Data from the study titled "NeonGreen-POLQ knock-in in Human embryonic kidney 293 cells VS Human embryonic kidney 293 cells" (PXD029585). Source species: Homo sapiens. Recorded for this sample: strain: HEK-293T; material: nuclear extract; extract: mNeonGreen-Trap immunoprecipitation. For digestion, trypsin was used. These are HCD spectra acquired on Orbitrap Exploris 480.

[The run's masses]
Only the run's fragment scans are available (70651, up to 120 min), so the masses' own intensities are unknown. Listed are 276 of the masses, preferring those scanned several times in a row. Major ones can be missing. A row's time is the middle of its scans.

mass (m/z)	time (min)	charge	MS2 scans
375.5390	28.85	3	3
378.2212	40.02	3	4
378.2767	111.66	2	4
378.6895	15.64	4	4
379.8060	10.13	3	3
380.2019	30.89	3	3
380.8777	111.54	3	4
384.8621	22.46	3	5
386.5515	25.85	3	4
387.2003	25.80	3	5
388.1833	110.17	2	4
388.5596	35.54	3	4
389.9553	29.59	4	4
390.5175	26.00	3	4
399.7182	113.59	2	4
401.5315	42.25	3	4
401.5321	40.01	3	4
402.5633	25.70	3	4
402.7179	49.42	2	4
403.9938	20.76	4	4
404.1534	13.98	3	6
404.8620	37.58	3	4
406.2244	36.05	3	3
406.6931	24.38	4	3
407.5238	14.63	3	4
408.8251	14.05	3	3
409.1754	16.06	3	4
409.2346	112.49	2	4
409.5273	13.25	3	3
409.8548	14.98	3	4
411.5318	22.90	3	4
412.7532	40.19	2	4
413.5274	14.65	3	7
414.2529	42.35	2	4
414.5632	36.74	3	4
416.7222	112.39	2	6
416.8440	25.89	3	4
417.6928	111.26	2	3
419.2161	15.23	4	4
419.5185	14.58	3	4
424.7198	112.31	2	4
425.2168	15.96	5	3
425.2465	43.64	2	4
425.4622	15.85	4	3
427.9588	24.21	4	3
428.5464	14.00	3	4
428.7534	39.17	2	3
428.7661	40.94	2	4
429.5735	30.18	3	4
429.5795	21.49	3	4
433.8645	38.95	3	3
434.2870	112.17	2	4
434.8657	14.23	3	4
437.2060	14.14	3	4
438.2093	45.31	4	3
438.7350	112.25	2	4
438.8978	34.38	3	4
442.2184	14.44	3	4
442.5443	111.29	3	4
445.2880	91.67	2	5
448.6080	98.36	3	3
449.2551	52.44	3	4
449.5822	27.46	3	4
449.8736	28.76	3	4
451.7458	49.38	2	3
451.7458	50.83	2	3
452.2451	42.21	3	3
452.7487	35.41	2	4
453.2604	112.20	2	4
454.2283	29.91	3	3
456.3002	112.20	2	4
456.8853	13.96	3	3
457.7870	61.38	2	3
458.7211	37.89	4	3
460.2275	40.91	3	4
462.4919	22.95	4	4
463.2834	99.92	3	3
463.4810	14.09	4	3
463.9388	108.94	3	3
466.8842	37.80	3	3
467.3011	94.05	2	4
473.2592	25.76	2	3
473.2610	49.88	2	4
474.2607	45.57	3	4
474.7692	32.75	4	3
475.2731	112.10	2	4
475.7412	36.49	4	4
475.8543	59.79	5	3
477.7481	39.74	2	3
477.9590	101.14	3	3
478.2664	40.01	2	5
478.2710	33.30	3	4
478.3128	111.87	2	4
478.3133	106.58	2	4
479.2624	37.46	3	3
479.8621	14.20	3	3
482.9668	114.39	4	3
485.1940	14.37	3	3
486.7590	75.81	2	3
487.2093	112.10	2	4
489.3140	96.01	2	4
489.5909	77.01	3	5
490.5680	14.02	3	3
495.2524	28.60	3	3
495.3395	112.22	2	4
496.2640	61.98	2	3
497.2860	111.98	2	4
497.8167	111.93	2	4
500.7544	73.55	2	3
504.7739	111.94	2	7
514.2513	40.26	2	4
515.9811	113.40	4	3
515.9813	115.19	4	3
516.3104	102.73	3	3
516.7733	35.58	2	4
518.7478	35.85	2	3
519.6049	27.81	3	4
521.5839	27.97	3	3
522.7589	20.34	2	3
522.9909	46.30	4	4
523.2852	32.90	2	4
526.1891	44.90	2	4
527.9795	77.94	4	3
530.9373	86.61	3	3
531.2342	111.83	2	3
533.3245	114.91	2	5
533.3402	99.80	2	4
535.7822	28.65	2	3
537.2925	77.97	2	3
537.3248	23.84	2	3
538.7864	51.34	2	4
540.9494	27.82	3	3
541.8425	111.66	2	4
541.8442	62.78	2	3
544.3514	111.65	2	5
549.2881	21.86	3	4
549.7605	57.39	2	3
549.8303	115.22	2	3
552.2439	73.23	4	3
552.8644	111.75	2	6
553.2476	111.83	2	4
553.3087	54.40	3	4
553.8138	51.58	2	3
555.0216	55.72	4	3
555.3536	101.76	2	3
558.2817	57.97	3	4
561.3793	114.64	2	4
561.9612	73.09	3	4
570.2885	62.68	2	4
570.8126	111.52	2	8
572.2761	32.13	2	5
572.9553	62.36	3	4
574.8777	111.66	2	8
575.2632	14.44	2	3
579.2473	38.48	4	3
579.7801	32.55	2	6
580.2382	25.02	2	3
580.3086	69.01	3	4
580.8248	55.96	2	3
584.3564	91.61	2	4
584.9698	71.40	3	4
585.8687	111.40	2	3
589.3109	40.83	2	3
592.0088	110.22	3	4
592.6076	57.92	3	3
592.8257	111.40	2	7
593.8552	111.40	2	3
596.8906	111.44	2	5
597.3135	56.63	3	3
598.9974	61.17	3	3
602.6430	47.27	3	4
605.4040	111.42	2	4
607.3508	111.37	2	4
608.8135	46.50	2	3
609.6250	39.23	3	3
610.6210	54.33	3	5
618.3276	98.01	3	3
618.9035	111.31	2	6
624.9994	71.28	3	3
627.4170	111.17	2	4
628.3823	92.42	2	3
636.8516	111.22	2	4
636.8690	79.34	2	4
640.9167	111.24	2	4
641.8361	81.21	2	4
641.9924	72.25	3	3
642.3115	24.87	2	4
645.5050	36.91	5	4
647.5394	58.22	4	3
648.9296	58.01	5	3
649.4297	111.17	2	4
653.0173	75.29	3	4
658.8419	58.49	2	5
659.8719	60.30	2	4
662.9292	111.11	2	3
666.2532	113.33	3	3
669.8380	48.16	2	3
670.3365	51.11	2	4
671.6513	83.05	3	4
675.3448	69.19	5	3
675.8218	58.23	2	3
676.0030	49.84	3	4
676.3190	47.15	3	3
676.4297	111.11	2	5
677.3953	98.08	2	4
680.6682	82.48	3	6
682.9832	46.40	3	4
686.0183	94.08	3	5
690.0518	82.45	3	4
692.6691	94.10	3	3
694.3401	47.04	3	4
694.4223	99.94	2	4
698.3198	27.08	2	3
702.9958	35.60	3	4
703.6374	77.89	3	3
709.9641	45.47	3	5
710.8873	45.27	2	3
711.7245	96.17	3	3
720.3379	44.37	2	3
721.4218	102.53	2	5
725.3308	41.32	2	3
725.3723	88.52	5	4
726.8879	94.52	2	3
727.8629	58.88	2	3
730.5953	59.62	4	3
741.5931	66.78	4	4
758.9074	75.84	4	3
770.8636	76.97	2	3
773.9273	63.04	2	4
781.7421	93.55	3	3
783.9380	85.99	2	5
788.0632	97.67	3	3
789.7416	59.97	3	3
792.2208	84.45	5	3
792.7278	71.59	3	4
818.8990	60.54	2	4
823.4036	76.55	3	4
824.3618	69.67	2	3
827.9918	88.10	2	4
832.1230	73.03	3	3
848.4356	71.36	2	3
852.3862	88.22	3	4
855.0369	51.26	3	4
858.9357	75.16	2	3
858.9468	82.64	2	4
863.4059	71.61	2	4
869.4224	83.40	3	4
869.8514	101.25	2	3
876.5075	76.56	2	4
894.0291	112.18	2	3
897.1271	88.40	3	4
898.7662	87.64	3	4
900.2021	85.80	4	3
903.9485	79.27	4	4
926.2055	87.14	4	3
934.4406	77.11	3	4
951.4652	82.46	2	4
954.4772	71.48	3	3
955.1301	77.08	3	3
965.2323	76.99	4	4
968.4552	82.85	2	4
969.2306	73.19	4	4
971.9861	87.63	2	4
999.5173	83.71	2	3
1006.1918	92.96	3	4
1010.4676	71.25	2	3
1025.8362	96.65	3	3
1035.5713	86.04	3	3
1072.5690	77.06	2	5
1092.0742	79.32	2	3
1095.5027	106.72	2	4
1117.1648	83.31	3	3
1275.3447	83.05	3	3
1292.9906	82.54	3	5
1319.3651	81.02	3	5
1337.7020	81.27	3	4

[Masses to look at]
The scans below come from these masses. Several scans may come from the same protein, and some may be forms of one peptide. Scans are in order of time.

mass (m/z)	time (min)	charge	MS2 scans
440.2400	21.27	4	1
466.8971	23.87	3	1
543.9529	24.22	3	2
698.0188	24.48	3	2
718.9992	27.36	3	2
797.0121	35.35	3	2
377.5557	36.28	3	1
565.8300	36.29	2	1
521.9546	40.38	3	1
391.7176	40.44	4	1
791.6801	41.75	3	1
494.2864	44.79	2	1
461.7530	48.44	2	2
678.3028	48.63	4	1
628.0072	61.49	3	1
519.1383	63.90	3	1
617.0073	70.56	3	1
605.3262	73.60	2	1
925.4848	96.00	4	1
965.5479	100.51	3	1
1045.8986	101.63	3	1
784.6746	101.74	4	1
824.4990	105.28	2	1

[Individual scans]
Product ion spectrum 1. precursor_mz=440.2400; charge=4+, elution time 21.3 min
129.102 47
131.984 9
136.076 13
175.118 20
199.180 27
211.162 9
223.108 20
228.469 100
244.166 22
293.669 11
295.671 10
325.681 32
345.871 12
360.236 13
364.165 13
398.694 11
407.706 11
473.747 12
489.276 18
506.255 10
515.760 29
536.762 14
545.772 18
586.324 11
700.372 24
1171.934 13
Assigned peaks: 175.118 y1 +R, 360.236 y3 +GK, 489.276 y4 +E, 586.324 y5 +P, 293.669 y5^2, 700.372 y7 +GG, 506.255 y14^3
Rank 1: KLHISHDNIGGPEGKR
Match confidence: 0.90

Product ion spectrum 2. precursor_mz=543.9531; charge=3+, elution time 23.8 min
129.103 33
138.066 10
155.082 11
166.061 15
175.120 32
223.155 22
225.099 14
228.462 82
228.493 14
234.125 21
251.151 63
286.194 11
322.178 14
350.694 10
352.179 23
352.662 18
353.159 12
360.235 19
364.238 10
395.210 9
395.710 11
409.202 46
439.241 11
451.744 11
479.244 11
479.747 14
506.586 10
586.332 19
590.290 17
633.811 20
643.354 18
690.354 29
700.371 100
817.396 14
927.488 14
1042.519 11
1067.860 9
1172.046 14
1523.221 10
Relative to scan 1, this peptide measures about 128.09 Da lighter. Shared peaks include scan 1's y1, y3, y5 and y7.
Assigned peaks: 175.120 y1 +R, 360.235 y3 +GK, 586.332 y5 +PE, 643.354 y6 +G, 322.178 y6^2, 700.371 y7 +G, 350.694 y7^2, 927.488 y9 +NI, 1042.519 y10 +D, 590.290 y11^2 +H, 633.811 y12^2 +S, 690.354 y13^2 +I, 251.151 b2 +LH, 364.238 b3 +I, 352.179 b6^2 +SHD, 817.396 b7 +N, 409.202 b7^2, 223.155 a2, 155.082 int. GP, 225.099 int. SH
Rank 1: LHISHDNIGGPEGKR
Match confidence: 0.99

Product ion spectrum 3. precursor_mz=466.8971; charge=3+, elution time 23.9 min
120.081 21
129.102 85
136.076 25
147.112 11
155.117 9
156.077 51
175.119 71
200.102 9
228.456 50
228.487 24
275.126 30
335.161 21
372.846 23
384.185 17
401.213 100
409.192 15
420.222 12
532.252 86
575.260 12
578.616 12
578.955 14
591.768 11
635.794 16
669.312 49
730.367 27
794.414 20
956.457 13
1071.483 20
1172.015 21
Assigned peaks: 175.119 y1 +R, 401.213 y3 +PE, 532.252 y4 +M, 669.312 y5 +H, 335.161 y5^2, 956.457 y8 +SSL, 1071.483 y9 +D, 635.794 y11^2 +AQ, 730.367 b7, 384.185 y3-17, 591.768 y10-17^2, 200.102 int. AQ
Rank 1: KAQDSSLHMPER
Match confidence: 0.99

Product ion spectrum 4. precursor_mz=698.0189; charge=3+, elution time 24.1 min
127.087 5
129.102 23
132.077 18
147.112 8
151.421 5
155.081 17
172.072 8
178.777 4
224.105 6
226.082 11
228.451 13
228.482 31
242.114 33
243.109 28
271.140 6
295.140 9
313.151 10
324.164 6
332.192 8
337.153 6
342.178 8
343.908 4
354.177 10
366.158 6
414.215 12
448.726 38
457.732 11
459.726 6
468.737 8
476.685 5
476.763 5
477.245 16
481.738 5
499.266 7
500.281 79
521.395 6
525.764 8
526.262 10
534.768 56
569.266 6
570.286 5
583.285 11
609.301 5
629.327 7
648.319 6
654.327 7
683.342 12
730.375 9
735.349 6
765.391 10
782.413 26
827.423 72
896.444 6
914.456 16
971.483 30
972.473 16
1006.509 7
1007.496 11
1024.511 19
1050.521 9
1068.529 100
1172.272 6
Assigned peaks: 147.112 y1 +K, 332.192 y3 +GQ, 500.281 y5 +PA, 629.327 y6 +E, 730.375 y7 +T, 827.423 y8 +P, 414.215 y8^2, 914.456 y9 +S, 457.732 y9^2, 971.483 y10 +G, 1068.529 y11 +P, 534.768 y11^2, 570.286 y12^2 +A, 243.109 b2 +NQ, 683.342 b6, 342.178 b6^2, 782.413 b7 +V, 896.444 b8 +N, 448.726 b8^2, 477.245 b9^2 +G, 1024.511 b10 +A, 129.102 y1-18, 1050.521 y11-18, 525.764 y11-18^2, 526.262 y11-17^2, 226.082 b2-17, 354.177 b3-17, 765.391 b7-17, 1006.509 b10-18, 1007.496 b10-17, 127.087 int. PG-28, 155.081 int. PG, 172.072 int. NG, 242.114 int. PGS, 271.140 int. VNG, 295.140 int. PSQ-18, 313.151 int. PSQ, 583.285 int. PSQVNG
Rank 1: NQKPSQVNGAPGSPTEPAGQK
Match confidence: 0.99

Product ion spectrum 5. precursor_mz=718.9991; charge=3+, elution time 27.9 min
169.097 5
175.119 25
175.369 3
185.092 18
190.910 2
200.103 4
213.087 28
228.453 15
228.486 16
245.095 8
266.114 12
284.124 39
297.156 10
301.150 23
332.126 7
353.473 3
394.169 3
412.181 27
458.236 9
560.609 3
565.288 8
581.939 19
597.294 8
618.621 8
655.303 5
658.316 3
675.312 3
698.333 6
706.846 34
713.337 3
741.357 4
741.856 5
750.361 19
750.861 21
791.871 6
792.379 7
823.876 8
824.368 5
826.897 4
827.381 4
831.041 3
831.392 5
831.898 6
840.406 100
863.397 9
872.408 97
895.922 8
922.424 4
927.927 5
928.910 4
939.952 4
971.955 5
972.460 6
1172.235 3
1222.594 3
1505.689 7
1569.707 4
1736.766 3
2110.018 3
Assigned peaks: 175.119 y1 +R, 458.236 y4 +PAD, 565.288 y11^2, 658.316 y13^2 +GE, 706.846 y14^2 +P, 750.361 y15^2 +S, 823.876 y16^2 +M[Oxidation], 872.408 y17^2 +P, 971.955 y19^2 +AQ, 213.087 b2 +DP, 284.124 b3 +A, 412.181 b4 +Q, 698.333 y14-17^2, 741.357 y15-18^2, 741.856 y15-17^2, 840.406 y17-64^2, 863.397 y17-18^2, 927.927 y18-17^2, 939.952 y19-64^2, 266.114 b3-18, 394.169 b4-18, 185.092 a2, 169.097 int. PA, 200.103 int. AQ, 245.095 int. PM[Oxidation], 297.156 int. PAQ, 301.150 int. ATQ, 332.126 int. PM[Oxidation]S, 750.861 y15^2 13C, 972.460 y19^2 13C
Rank 1: DPAQPM[Oxidation]SPGEATQSGARPADR
Match confidence: 0.99

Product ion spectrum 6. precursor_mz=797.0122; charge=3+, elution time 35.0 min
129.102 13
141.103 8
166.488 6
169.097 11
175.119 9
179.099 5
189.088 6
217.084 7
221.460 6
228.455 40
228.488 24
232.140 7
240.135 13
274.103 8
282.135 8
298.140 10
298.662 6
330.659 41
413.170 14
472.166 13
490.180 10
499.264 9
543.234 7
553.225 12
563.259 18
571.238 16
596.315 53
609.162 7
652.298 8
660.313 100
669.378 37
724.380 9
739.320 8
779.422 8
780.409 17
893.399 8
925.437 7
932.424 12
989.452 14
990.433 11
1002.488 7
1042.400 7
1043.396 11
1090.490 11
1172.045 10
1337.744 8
Assigned peaks: 175.119 y1 +R, 232.140 y2 +G, 563.259 y5 +PSM[Oxidation], 282.135 y5^2, 660.313 y6 +P, 330.659 y6^2, 932.424 y9 +GSQ, 989.452 y10 +G, 1090.490 y11 +T, 217.084 b2 +SE, 490.180 b5 +DGT, 499.264 y5-64, 596.315 y6-64, 298.662 y6-64^2, 893.399 y19-17^2, 472.166 b5-18, 1042.400 b11-18, 189.088 a2, 240.135 int. PAA, 274.103 int. DGT, 298.140 int. PAE, 571.238 int. PAEDGT
Rank 1: SEDGTPAEDGTPAATGGSQPPSM[Oxidation]GR
Match confidence: 0.90

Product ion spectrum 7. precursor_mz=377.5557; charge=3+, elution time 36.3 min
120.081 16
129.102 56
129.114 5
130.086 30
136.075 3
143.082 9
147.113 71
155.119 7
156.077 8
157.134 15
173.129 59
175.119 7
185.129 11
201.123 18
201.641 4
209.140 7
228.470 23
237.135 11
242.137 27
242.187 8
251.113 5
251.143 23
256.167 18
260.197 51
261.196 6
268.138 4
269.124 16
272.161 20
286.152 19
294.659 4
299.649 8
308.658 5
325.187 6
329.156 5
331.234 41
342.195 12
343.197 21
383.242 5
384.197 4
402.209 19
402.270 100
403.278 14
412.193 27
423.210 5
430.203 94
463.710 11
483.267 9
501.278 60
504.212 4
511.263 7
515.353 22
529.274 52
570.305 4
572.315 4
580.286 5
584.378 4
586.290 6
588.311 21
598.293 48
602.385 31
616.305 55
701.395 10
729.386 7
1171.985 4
Assigned peaks: 147.113 y1 +K, 260.197 y2 +L, 331.234 y3 +A, 402.270 y4 +A, 201.641 y4^2, 515.353 y5 +L, 602.385 y6 +S, 286.152 b2 +ER, 430.203 b4 +SG, 529.274 b5 +V, 616.305 b6 +S, 308.658 b6^2, 729.386 b7 +L, 129.102 y1-18, 130.086 y1-17, 242.187 y2-18, 584.378 y6-18, 268.138 b2-18, 269.124 b2-17, 412.193 b4-18, 511.263 b5-18, 598.293 b6-18, 299.649 b6-18^2, 402.209 a4, 501.278 a5, 588.311 a6, 701.395 a7, 143.082 int. AA, 157.134 int. LA-28, 173.129 int. SL-28, 185.129 int. LA, 201.123 int. SL, 256.167 int. LAA, 272.161 int. SLA, 343.197 int. SLAA, 129.114 imm. R
Rank 1: ERSGVSLAALK
Match confidence: 0.99

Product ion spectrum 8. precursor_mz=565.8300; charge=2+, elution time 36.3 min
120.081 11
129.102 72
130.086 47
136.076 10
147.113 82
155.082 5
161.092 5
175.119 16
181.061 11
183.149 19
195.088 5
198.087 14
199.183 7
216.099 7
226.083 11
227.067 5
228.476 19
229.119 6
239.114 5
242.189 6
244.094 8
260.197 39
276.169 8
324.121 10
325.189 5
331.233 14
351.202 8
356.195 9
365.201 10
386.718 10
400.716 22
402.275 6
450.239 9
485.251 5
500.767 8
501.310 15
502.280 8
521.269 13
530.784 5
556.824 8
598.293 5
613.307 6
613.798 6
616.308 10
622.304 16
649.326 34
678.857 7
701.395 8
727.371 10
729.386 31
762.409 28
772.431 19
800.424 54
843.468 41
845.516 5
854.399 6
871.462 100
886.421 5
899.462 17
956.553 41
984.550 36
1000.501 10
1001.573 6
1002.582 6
The same neutral mass as scan 7, in a different charge state and at about the same time. Recurring here: scan 7's b6, b7, y1, y2, y3 and y4.
Assigned peaks: 147.113 y1 +K, 260.197 y2 +L, 331.233 y3 +A, 402.275 y4 +A, 845.516 y9, 501.310 y10^2 +R, 616.308 b6, 729.386 b7 +L, 365.201 b7^2, 800.424 b8 +A, 400.716 b8^2, 871.462 b9 +A, 984.550 b10 +L, 129.102 y1-18, 130.086 y1-17, 242.189 y2-18, 598.293 b6-18, 356.195 b7-18^2, 701.395 a7, 772.431 a8, 843.468 a9, 956.553 a10, 556.824 p-18^2
Rank 1: ERSGVSLAALK
Match confidence: 0.99

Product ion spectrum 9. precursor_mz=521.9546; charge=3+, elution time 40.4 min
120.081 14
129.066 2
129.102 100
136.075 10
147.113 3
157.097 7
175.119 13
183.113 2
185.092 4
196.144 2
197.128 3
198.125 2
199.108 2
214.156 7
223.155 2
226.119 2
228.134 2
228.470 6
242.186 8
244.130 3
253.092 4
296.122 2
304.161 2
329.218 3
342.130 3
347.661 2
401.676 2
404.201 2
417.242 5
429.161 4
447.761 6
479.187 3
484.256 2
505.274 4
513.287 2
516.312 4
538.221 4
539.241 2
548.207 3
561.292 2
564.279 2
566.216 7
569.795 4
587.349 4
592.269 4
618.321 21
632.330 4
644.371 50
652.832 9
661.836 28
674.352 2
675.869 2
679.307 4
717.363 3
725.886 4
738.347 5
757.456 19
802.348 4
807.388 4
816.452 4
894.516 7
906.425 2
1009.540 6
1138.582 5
Assigned peaks: 175.119 y1 +R, 304.161 y2 +E, 417.242 y3 +L, 516.312 y4 +V, 587.349 y5 +A, 644.371 y6 +G, 757.456 y7 +I, 894.516 y8 +H, 447.761 y8^2, 1009.540 y9 +D, 505.274 y9^2, 1138.582 y10 +E, 569.795 y10^2, 618.321 y11^2 +P, 661.836 y12^2 +S, 725.886 y13^2 +K, 484.256 y13^3, 242.186 b2 +IK, 329.218 b3 +S, 404.201 b7^2, 652.832 y12-18^2, 129.066 int. GA, 157.097 int. SP-28, 185.092 int. SP, 228.134 int. GAV, 253.092 int. DH, 342.130 int. PED, 429.161 int. SPED, 479.187 int. PEDH, 592.269 int. PEDHI
Rank 1: IKSPEDHIGAVLER
Match confidence: 0.99

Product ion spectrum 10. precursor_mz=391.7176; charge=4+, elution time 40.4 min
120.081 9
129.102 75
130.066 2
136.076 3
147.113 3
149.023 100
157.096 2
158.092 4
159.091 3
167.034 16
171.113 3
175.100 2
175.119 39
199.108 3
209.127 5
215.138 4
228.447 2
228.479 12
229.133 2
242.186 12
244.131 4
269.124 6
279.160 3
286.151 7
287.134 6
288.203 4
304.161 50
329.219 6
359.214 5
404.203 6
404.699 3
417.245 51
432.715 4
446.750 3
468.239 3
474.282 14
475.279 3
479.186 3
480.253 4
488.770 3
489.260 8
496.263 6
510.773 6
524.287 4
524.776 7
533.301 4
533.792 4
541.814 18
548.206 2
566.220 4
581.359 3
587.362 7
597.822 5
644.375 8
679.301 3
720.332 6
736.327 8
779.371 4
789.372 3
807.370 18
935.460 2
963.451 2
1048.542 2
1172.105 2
The same neutral mass as scan 9, in a different charge state and at about the same time. Shared peaks include that scan's b2, b3, b7^2, y1, y2, y3 and y6.
Assigned peaks: 175.119 y1 +R, 304.161 y2 +E, 417.245 y3 +L, 209.127 y3^2, 644.375 y6 +GAV, 242.186 b2 +IK, 329.219 b3 +S, 404.203 b7^2, 489.260 b9^2 +IG, 1048.542 b10 +A, 524.776 b10^2, 158.092 y1-17, 286.151 y2-18, 287.134 y2-17, 496.263 y9-18^2, 480.253 b9-18^2, 479.186 int. PEDH
Rank 1: IKSPEDHIGAVLER
Match confidence: 0.99

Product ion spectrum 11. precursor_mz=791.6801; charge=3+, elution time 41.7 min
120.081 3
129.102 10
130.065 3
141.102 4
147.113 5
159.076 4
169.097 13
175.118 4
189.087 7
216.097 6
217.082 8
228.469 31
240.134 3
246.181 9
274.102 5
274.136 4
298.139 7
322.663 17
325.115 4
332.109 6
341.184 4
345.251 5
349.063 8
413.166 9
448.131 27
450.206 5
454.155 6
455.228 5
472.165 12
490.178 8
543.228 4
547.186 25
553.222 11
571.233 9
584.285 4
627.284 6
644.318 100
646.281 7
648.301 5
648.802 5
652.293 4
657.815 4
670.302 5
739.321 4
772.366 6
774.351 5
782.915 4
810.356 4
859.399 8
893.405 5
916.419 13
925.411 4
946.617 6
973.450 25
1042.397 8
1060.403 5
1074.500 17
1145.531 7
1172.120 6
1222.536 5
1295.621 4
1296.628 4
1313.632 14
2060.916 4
Against scan 6, this peptide measures about 16.00 Da lighter. The peaks in common include that scan's b2, b5 and y1. Moved by the same mass, divided by the ion's charge: scan 6's y5^2 to 274.136, y6 to 644.318, y6^2 to 322.663, y9 to 916.419, y10 to 973.450.
Assigned peaks: 175.118 y1 +R, 450.206 y4 +SMG, 274.136 y5^2 +P, 644.318 y6 +P, 322.663 y6^2, 772.366 y7 +Q, 859.399 y8 +S, 916.419 y9 +G, 973.450 y10 +G, 1074.500 y11 +T, 1145.531 y12 +A, 1313.632 y14 +PA, 217.082 b2 +SE, 332.109 b3 +D, 490.178 b5 +GT, 1060.403 b11, 627.284 y6-17, 1295.621 y14-18, 648.301 y14-18^2, 648.802 y14-17^2, 472.165 b5-18, 1042.397 b11-18, 189.087 a2, 141.102 int. PA-28, 159.076 int. GT, 169.097 int. PA, 216.097 int. SQ, 240.134 int. PAA, 274.102 int. DGT, 298.139 int. PAE, 341.184 int. TPAA, 413.166 int. PAED, 455.228 int. PAATGG, 571.233 int. PAEDGT, 1296.628 y14-18 13C
Rank 1: SEDGTPAEDGTPAATGGSQPPSMGR
Match confidence: 0.99

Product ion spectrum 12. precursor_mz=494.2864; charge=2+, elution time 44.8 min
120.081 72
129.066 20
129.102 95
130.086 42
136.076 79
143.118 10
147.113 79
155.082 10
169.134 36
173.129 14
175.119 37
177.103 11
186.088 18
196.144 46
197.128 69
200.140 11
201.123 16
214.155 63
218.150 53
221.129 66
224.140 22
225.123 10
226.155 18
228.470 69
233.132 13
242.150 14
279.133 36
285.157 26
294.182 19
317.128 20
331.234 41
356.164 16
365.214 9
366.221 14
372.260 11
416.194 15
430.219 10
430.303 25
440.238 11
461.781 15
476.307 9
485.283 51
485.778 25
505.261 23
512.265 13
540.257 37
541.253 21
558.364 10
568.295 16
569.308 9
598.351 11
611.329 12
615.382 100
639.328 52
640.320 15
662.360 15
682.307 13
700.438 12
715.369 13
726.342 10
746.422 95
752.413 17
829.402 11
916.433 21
Assigned peaks: 147.113 y1 +K, 218.150 y2 +A, 331.234 y3 +L, 430.303 y4 +V, 558.364 y5 +Q, 615.382 y6 +G, 746.422 y7 +M, 242.150 b2 +QL, 129.102 y1-18, 130.086 y1-17, 200.140 y2-18, 201.123 y2-17, 598.351 y6-17, 224.140 b2-18, 225.123 b2-17, 356.164 b3-17, 540.257 b5-18, 639.328 b6-18, 752.413 b7-18, 214.155 a2, 485.283 p-18^2, 485.778 p-17^2, 186.088 int. GQ, 285.157 int. GQV, 317.128 int. MGQ, 416.194 int. MGQV
Rank 1: QLMGQVLAK
Match confidence: 0.99

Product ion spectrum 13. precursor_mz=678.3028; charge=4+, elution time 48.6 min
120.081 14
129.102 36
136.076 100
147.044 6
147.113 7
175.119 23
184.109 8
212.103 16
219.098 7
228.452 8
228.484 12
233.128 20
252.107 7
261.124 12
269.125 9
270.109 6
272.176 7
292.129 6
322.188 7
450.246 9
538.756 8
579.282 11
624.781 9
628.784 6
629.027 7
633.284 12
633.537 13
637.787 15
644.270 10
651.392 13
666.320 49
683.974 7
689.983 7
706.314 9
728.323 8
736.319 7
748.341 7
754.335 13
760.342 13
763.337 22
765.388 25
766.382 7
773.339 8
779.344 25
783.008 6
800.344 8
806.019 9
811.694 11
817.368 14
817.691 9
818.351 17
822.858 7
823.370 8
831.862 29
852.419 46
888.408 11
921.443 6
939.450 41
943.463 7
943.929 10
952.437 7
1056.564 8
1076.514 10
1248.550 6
Assigned peaks: 175.119 y1 +R, 322.188 y2 +F, 450.246 y3 +Q, 579.282 y4 +E, 666.320 y5 +S, 765.388 y6 +V, 852.419 y7 +S, 939.450 y8 +S, 1076.514 y9 +H, 538.756 y9^2, 1248.550 y11 +GD, 624.781 y11^2, 706.314 y12^2 +Y, 763.337 y13^2 +N, 831.862 y14^2 +H, 888.408 y15^2 +L, 952.437 y16^2 +Q, 779.344 y20^3, 817.368 y21^3 +N, 261.124 b2 +YP, 644.270 b6, 760.342 b13^2, 921.443 y8-18, 822.858 y14-18^2, 943.929 y16-17^2, 233.128 a2, 184.109 int. PN-28, 212.103 int. PN, 252.107 int. HN, 269.125 int. PNG, 270.109 int. GPD, 292.129 int. YQ, 120.081 imm. F, 136.076 imm. Y
Rank 1: YPNGPDYQLHNYGDHSSVSEQFR
Match confidence: 0.99

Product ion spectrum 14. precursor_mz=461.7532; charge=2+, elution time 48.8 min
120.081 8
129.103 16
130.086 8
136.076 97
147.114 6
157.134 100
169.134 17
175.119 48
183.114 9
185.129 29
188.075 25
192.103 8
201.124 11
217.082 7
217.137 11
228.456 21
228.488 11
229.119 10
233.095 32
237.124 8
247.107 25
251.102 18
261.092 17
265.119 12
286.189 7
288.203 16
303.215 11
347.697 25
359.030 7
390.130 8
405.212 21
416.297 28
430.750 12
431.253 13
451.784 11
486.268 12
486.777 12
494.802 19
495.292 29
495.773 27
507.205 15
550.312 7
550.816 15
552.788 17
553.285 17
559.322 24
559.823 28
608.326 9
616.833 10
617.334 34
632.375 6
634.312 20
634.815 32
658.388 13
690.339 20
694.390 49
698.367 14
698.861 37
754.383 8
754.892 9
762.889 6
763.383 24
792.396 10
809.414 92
Assigned peaks: 147.114 y1 +K, 416.297 y3 +RI, 694.390 y5 +YD, 347.697 y5^2, 809.414 y6 +D, 405.212 y6^2, 229.119 b2 +ID, 507.205 b4 +YD, 129.103 y1-18, 130.086 y1-17, 792.396 y6-17, 201.124 a2, 136.076 imm. Y
Rank 1: IDYDRIK
Match confidence: 0.65

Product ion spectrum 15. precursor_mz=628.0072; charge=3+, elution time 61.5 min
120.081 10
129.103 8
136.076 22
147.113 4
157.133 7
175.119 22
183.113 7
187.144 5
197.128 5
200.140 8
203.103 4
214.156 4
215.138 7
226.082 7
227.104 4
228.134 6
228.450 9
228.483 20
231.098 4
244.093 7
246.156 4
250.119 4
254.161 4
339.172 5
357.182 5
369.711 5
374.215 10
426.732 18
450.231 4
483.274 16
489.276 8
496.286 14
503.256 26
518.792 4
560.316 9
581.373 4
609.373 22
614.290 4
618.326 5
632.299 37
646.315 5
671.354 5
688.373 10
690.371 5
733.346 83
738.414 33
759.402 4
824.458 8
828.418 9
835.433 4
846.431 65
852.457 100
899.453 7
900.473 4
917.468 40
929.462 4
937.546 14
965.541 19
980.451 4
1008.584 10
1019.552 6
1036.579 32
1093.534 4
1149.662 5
Assigned peaks: nothing assigned
Rank 1: no reliable match

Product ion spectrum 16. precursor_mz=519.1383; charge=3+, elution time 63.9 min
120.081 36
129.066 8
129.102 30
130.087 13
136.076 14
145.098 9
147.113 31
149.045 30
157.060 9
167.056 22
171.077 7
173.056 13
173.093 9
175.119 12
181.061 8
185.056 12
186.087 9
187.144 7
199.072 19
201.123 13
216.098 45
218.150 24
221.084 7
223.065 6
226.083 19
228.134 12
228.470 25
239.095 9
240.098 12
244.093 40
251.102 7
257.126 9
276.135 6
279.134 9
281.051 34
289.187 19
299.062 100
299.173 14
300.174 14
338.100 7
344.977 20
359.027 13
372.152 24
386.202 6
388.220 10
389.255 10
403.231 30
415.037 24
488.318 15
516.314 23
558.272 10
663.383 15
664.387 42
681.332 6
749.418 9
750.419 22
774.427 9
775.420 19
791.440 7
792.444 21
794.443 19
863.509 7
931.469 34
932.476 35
Assigned peaks: nothing assigned
Rank 1: unidentified

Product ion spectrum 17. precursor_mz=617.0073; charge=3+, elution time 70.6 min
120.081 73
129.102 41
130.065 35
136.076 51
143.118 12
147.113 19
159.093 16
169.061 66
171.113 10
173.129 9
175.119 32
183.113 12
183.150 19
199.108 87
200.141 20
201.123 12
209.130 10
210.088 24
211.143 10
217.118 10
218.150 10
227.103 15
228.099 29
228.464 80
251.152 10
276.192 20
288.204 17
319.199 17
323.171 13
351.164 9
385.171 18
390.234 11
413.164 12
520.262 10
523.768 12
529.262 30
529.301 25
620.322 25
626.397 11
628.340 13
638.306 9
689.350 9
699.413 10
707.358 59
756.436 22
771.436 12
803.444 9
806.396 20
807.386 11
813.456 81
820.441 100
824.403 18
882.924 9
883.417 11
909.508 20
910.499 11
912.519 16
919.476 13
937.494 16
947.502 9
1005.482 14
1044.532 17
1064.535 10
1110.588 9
Assigned peaks: 175.119 y1 +R, 529.301 y5, 699.413 y7 +GL, 756.436 y8 +G, 813.456 y9 +G, 912.519 y10 +V, 824.403 b8, 937.494 b9 +L, 806.396 b8-18, 807.386 b8-17, 919.476 b9-18, 120.081 imm. F
Rank 1: APHNGFLSLVGGGLGPVTR
Match confidence: 0.90

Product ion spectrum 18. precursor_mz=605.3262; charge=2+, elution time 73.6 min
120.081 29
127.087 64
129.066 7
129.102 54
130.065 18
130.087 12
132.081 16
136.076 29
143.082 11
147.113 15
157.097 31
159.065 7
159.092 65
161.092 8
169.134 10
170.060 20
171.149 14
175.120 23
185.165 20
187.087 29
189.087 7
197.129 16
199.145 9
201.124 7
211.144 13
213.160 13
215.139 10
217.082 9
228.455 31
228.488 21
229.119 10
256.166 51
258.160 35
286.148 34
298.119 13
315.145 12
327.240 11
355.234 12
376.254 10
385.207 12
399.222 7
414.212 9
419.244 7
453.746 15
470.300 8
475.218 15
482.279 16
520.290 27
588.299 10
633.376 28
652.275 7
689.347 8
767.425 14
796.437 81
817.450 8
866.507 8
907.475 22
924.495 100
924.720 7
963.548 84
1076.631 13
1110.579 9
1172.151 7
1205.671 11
Assigned peaks: 175.120 y1 +R, 419.244 y3 +LM, 520.290 y4 +T, 633.376 y5 +I, 796.437 y6 +Y, 924.495 y7 +Q, 1110.579 y8 +W, 414.212 b3 +VWQ, 907.475 y7-17, 453.746 y7-18^2, 258.160 a2, 136.076 imm. Y, 159.092 imm. W
Rank 1: VWQYITLMR
Match confidence: 0.99
Probable co-eluting peptide: AAIVVGVELPVYDITKK (3+), giving 143.082 b2, 147.113 y1, 256.166 b3, 355.234 b4, 376.254 y3, 767.425 y6, 963.548 y8, 1076.631 y9, 1205.671 y10

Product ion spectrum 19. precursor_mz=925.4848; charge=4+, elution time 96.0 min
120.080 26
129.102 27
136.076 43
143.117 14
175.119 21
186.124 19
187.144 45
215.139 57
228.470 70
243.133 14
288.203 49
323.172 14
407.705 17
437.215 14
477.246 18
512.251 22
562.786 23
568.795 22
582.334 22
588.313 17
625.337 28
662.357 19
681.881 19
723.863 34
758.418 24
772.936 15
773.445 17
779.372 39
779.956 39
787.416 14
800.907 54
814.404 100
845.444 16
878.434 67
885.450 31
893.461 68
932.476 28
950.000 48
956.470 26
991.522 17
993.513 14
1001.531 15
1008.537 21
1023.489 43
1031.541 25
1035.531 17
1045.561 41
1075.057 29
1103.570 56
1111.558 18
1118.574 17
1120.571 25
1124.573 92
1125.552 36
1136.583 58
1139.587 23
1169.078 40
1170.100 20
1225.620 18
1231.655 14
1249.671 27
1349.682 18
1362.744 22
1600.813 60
Assigned peaks: 175.119 y1 +R, 288.203 y2 +L, 588.313 y5 +GQD, 814.404 y7 +PE, 407.705 y7^2, 885.450 y8 +A, 956.470 y9 +A, 1124.573 y11 +PA, 562.786 y11^2, 1349.682 y13 +PQ, 723.863 y14^2 +P, 1600.813 y16 +PG, 800.907 y16^2, 893.461 y18^2 +GK, 950.000 y19^2 +L, 1031.541 y20^2 +Y, 1075.057 y21^2 +S, 1103.570 y22^2 +G, 1169.078 y23^2 +M, 1225.620 y24^2 +L, 215.139 b2 +TL, 1023.489 b10, 1136.583 b11 +L, 1249.671 b12 +L, 1362.744 b13 +L, 1118.574 b11-18, 1231.655 b12-18, 187.144 a2, 186.124 int. GK, 243.133 int. LE, 323.172 int. PPQ, 477.246 int. PGPPQ, 136.076 imm. Y
Rank 1: TLLEGPDPAELLLMGSYLGKPGPPQPAAAPEGQDLR
Match confidence: 0.99

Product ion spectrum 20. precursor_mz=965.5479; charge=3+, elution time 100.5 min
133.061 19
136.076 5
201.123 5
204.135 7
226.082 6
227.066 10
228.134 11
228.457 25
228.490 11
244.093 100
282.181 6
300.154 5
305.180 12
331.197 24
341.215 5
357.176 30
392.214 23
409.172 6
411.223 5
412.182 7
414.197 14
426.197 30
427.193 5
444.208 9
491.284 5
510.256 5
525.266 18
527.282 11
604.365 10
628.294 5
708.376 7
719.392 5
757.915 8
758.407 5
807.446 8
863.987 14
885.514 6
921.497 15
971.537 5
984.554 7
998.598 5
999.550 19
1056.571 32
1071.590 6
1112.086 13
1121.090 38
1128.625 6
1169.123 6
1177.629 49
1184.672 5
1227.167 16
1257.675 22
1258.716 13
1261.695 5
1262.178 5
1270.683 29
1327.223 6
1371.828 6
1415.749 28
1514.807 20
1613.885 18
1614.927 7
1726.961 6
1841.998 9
Assigned peaks: 331.197 y3 +PSK, 885.514 y8, 998.598 y9 +L, 1371.828 y12 +LFL, 984.554 y17^2, 1071.590 y19^2 +SS, 1184.672 y21^2 +IL, 300.154 b3 +ADL, 414.197 b4 +N, 527.282 b5 +I, 491.284 y9-17^2, 510.256 b5-17
Rank 1: ADLNIILSSPEQLELFLLAQQKVPSK
Match confidence: 0.90
Probable co-eluting peptide: DQLSVLENGVDIVVGTPGRLDDLVSTGK (3+), giving 204.135 y2, 244.093 b2, 305.180 y3, 357.176 b3, 392.214 y4, 444.208 b4, 604.365 y6, 719.392 y7, 1257.675 y12, 1415.749 y14, 1514.807 y15, 1613.885 y16, 1726.961 y17, 1841.998 y18

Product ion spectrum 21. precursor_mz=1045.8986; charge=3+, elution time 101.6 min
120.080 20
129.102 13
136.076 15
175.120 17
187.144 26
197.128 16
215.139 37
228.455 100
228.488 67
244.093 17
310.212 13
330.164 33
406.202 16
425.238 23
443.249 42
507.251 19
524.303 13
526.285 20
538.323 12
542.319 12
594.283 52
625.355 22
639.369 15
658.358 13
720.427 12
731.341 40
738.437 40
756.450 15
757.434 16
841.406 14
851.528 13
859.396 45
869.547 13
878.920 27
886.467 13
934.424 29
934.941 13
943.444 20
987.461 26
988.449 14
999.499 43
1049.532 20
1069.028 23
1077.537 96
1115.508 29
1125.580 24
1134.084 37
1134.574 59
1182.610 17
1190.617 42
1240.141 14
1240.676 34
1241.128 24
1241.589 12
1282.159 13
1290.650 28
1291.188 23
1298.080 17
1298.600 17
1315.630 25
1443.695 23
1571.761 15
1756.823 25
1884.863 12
Assigned peaks: 175.120 y1 +R, 406.202 y4 +GSS, 507.251 y5 +T, 594.283 y6 +S, 731.341 y7 +H, 859.396 y9 +GA, 987.461 y10 +Q, 1115.508 y11 +Q, 1315.630 y13 +SL, 1443.695 y14 +Q, 1571.761 y15 +Q, 1756.823 y17 +GQ, 878.920 y17^2, 1884.863 y18 +Q, 999.499 y19^2 +L, 1077.537 y21^2 +GV, 1134.084 y22^2 +L, 1190.617 y23^2 +L, 1240.141 y24^2 +V, 215.139 b2 +LT, 443.249 b4 +LD, 756.450 b7 +LTV, 869.547 b8 +L, 841.406 y9-18, 1298.600 y13-17, 934.424 y18-17^2, 1069.028 y21-17^2, 1125.580 y22-17^2, 1282.159 y25-17^2, 197.128 b2-18, 310.212 b3-18, 425.238 b4-18, 538.323 b5-18, 639.369 b6-18, 738.437 b7-18, 851.528 b8-18, 187.144 a2, 330.164 int. TLD
Rank 1: LTLDLTVLLGVLQGQQQSLQQGAHSTGSSR
Match confidence: 0.99

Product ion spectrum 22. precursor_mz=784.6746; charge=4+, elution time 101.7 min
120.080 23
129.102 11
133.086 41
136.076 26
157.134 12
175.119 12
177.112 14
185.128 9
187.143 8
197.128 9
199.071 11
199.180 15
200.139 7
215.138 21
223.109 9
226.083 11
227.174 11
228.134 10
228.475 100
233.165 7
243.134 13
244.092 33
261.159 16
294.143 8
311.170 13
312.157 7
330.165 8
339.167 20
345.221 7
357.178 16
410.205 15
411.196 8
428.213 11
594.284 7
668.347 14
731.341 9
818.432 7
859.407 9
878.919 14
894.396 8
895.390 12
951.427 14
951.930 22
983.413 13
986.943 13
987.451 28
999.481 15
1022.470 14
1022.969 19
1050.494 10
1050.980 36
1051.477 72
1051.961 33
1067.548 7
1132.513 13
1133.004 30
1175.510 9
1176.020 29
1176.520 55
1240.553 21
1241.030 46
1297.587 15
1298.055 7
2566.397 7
Same neutral mass as scan 21, at another charge and at about the same time. Shared peaks include that scan's b2, y1, y6, y7, y9, y10, y17^2 and y19^2.
Assigned peaks: 175.119 y1 +R, 594.284 y6, 731.341 y7 +H, 859.407 y9 +GA, 987.451 y10 +Q, 410.205 y12^3 +LQ, 878.919 y17^2, 999.481 y19^2 +LQ, 215.138 b2 +LT, 197.128 b2-18, 187.143 a2
Rank 1: LTLDLTVLLGVLQGQQQSLQQGAHSTGSSR
Match confidence: 0.90

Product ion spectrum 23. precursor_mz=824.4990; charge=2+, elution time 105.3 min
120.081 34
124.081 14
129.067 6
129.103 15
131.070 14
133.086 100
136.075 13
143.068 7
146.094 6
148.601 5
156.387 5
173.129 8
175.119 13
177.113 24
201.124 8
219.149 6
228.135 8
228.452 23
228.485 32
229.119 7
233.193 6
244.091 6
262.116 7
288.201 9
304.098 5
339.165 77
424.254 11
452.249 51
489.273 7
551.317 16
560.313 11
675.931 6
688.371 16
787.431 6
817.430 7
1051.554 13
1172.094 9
Assigned peaks: nothing assigned
Rank 1: unknown

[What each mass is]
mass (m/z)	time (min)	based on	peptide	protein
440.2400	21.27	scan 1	KLHISHDNIGGPEGKR	HOXA5
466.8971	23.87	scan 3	KAQDSSLHMPER	MYBBP1A
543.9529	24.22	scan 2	LHISHDNIGGPEGKR	HOXA5
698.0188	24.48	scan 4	NQKPSQVNGAPGSPTEPAGQK	MYBBP1A
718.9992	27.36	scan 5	DPAQPM[Oxidation]SPGEATQSGARPADR	MYBBP1A
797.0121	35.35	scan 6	SEDGTPAEDGTPAATGGSQPPSM[Oxidation]GR	MYBBP1A
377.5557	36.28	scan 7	ERSGVSLAALK	H1-4 (or a close relative)
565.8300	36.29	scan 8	ERSGVSLAALK	H1-4 (or a close relative)
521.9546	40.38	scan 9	IKSPEDHIGAVLER	GNL2
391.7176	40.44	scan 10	IKSPEDHIGAVLER	GNL2
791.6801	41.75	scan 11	SEDGTPAEDGTPAATGGSQPPSMGR	MYBBP1A
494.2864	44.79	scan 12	QLMGQVLAK	MYBBP1A
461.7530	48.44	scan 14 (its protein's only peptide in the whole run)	IDYDRIK (uncertain)	SUPT5H (or a close relative), if the peptide is right (rests on one peptide)
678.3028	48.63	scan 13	YPNGPDYQLHNYGDHSSVSEQFR	HOXA5
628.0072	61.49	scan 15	unknown	-
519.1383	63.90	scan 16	unknown	-
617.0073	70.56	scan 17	APHNGFLSLVGGGLGPVTR	CSPG4
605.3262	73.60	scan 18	VWQYITLMR	GNL2
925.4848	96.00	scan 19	TLLEGPDPAELLLMGSYLGKPGPPQPAAAPEGQDLR	POM121
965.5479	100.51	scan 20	ADLNIILSSPEQLELFLLAQQKVPSK	MYBBP1A
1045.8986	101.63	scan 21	LTLDLTVLLGVLQGQQQSLQQGAHSTGSSR	MYBBP1A
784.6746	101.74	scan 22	LTLDLTVLLGVLQGQQQSLQQGAHSTGSSR	MYBBP1A
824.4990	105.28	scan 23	unknown	-

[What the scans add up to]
- Scans 1, 2 and 13: 3 peptides of Homeobox protein Hox-A5 (HOXA5, P20719). These scans cover residues 13-35 and 182-197 of its 270 residues.
- Scans 3, 4, 5, 6, 11, 12, 20, 21 and 22: 7 peptides of Myb-binding protein 1A (MYBBP1A, Q9BQG0). These scans cover residues 5-25, 203-228, 432-443, 1054-1062, 1101-1130, 1186-1210 and 1255-1275 of its 1328 residues.
- Scans 9, 10 and 18: 2 peptides of Nucleolar GTP-binding protein 2 (GNL2, Q13823). These scans cover residues 347-355 and 387-400 of its 731 residues.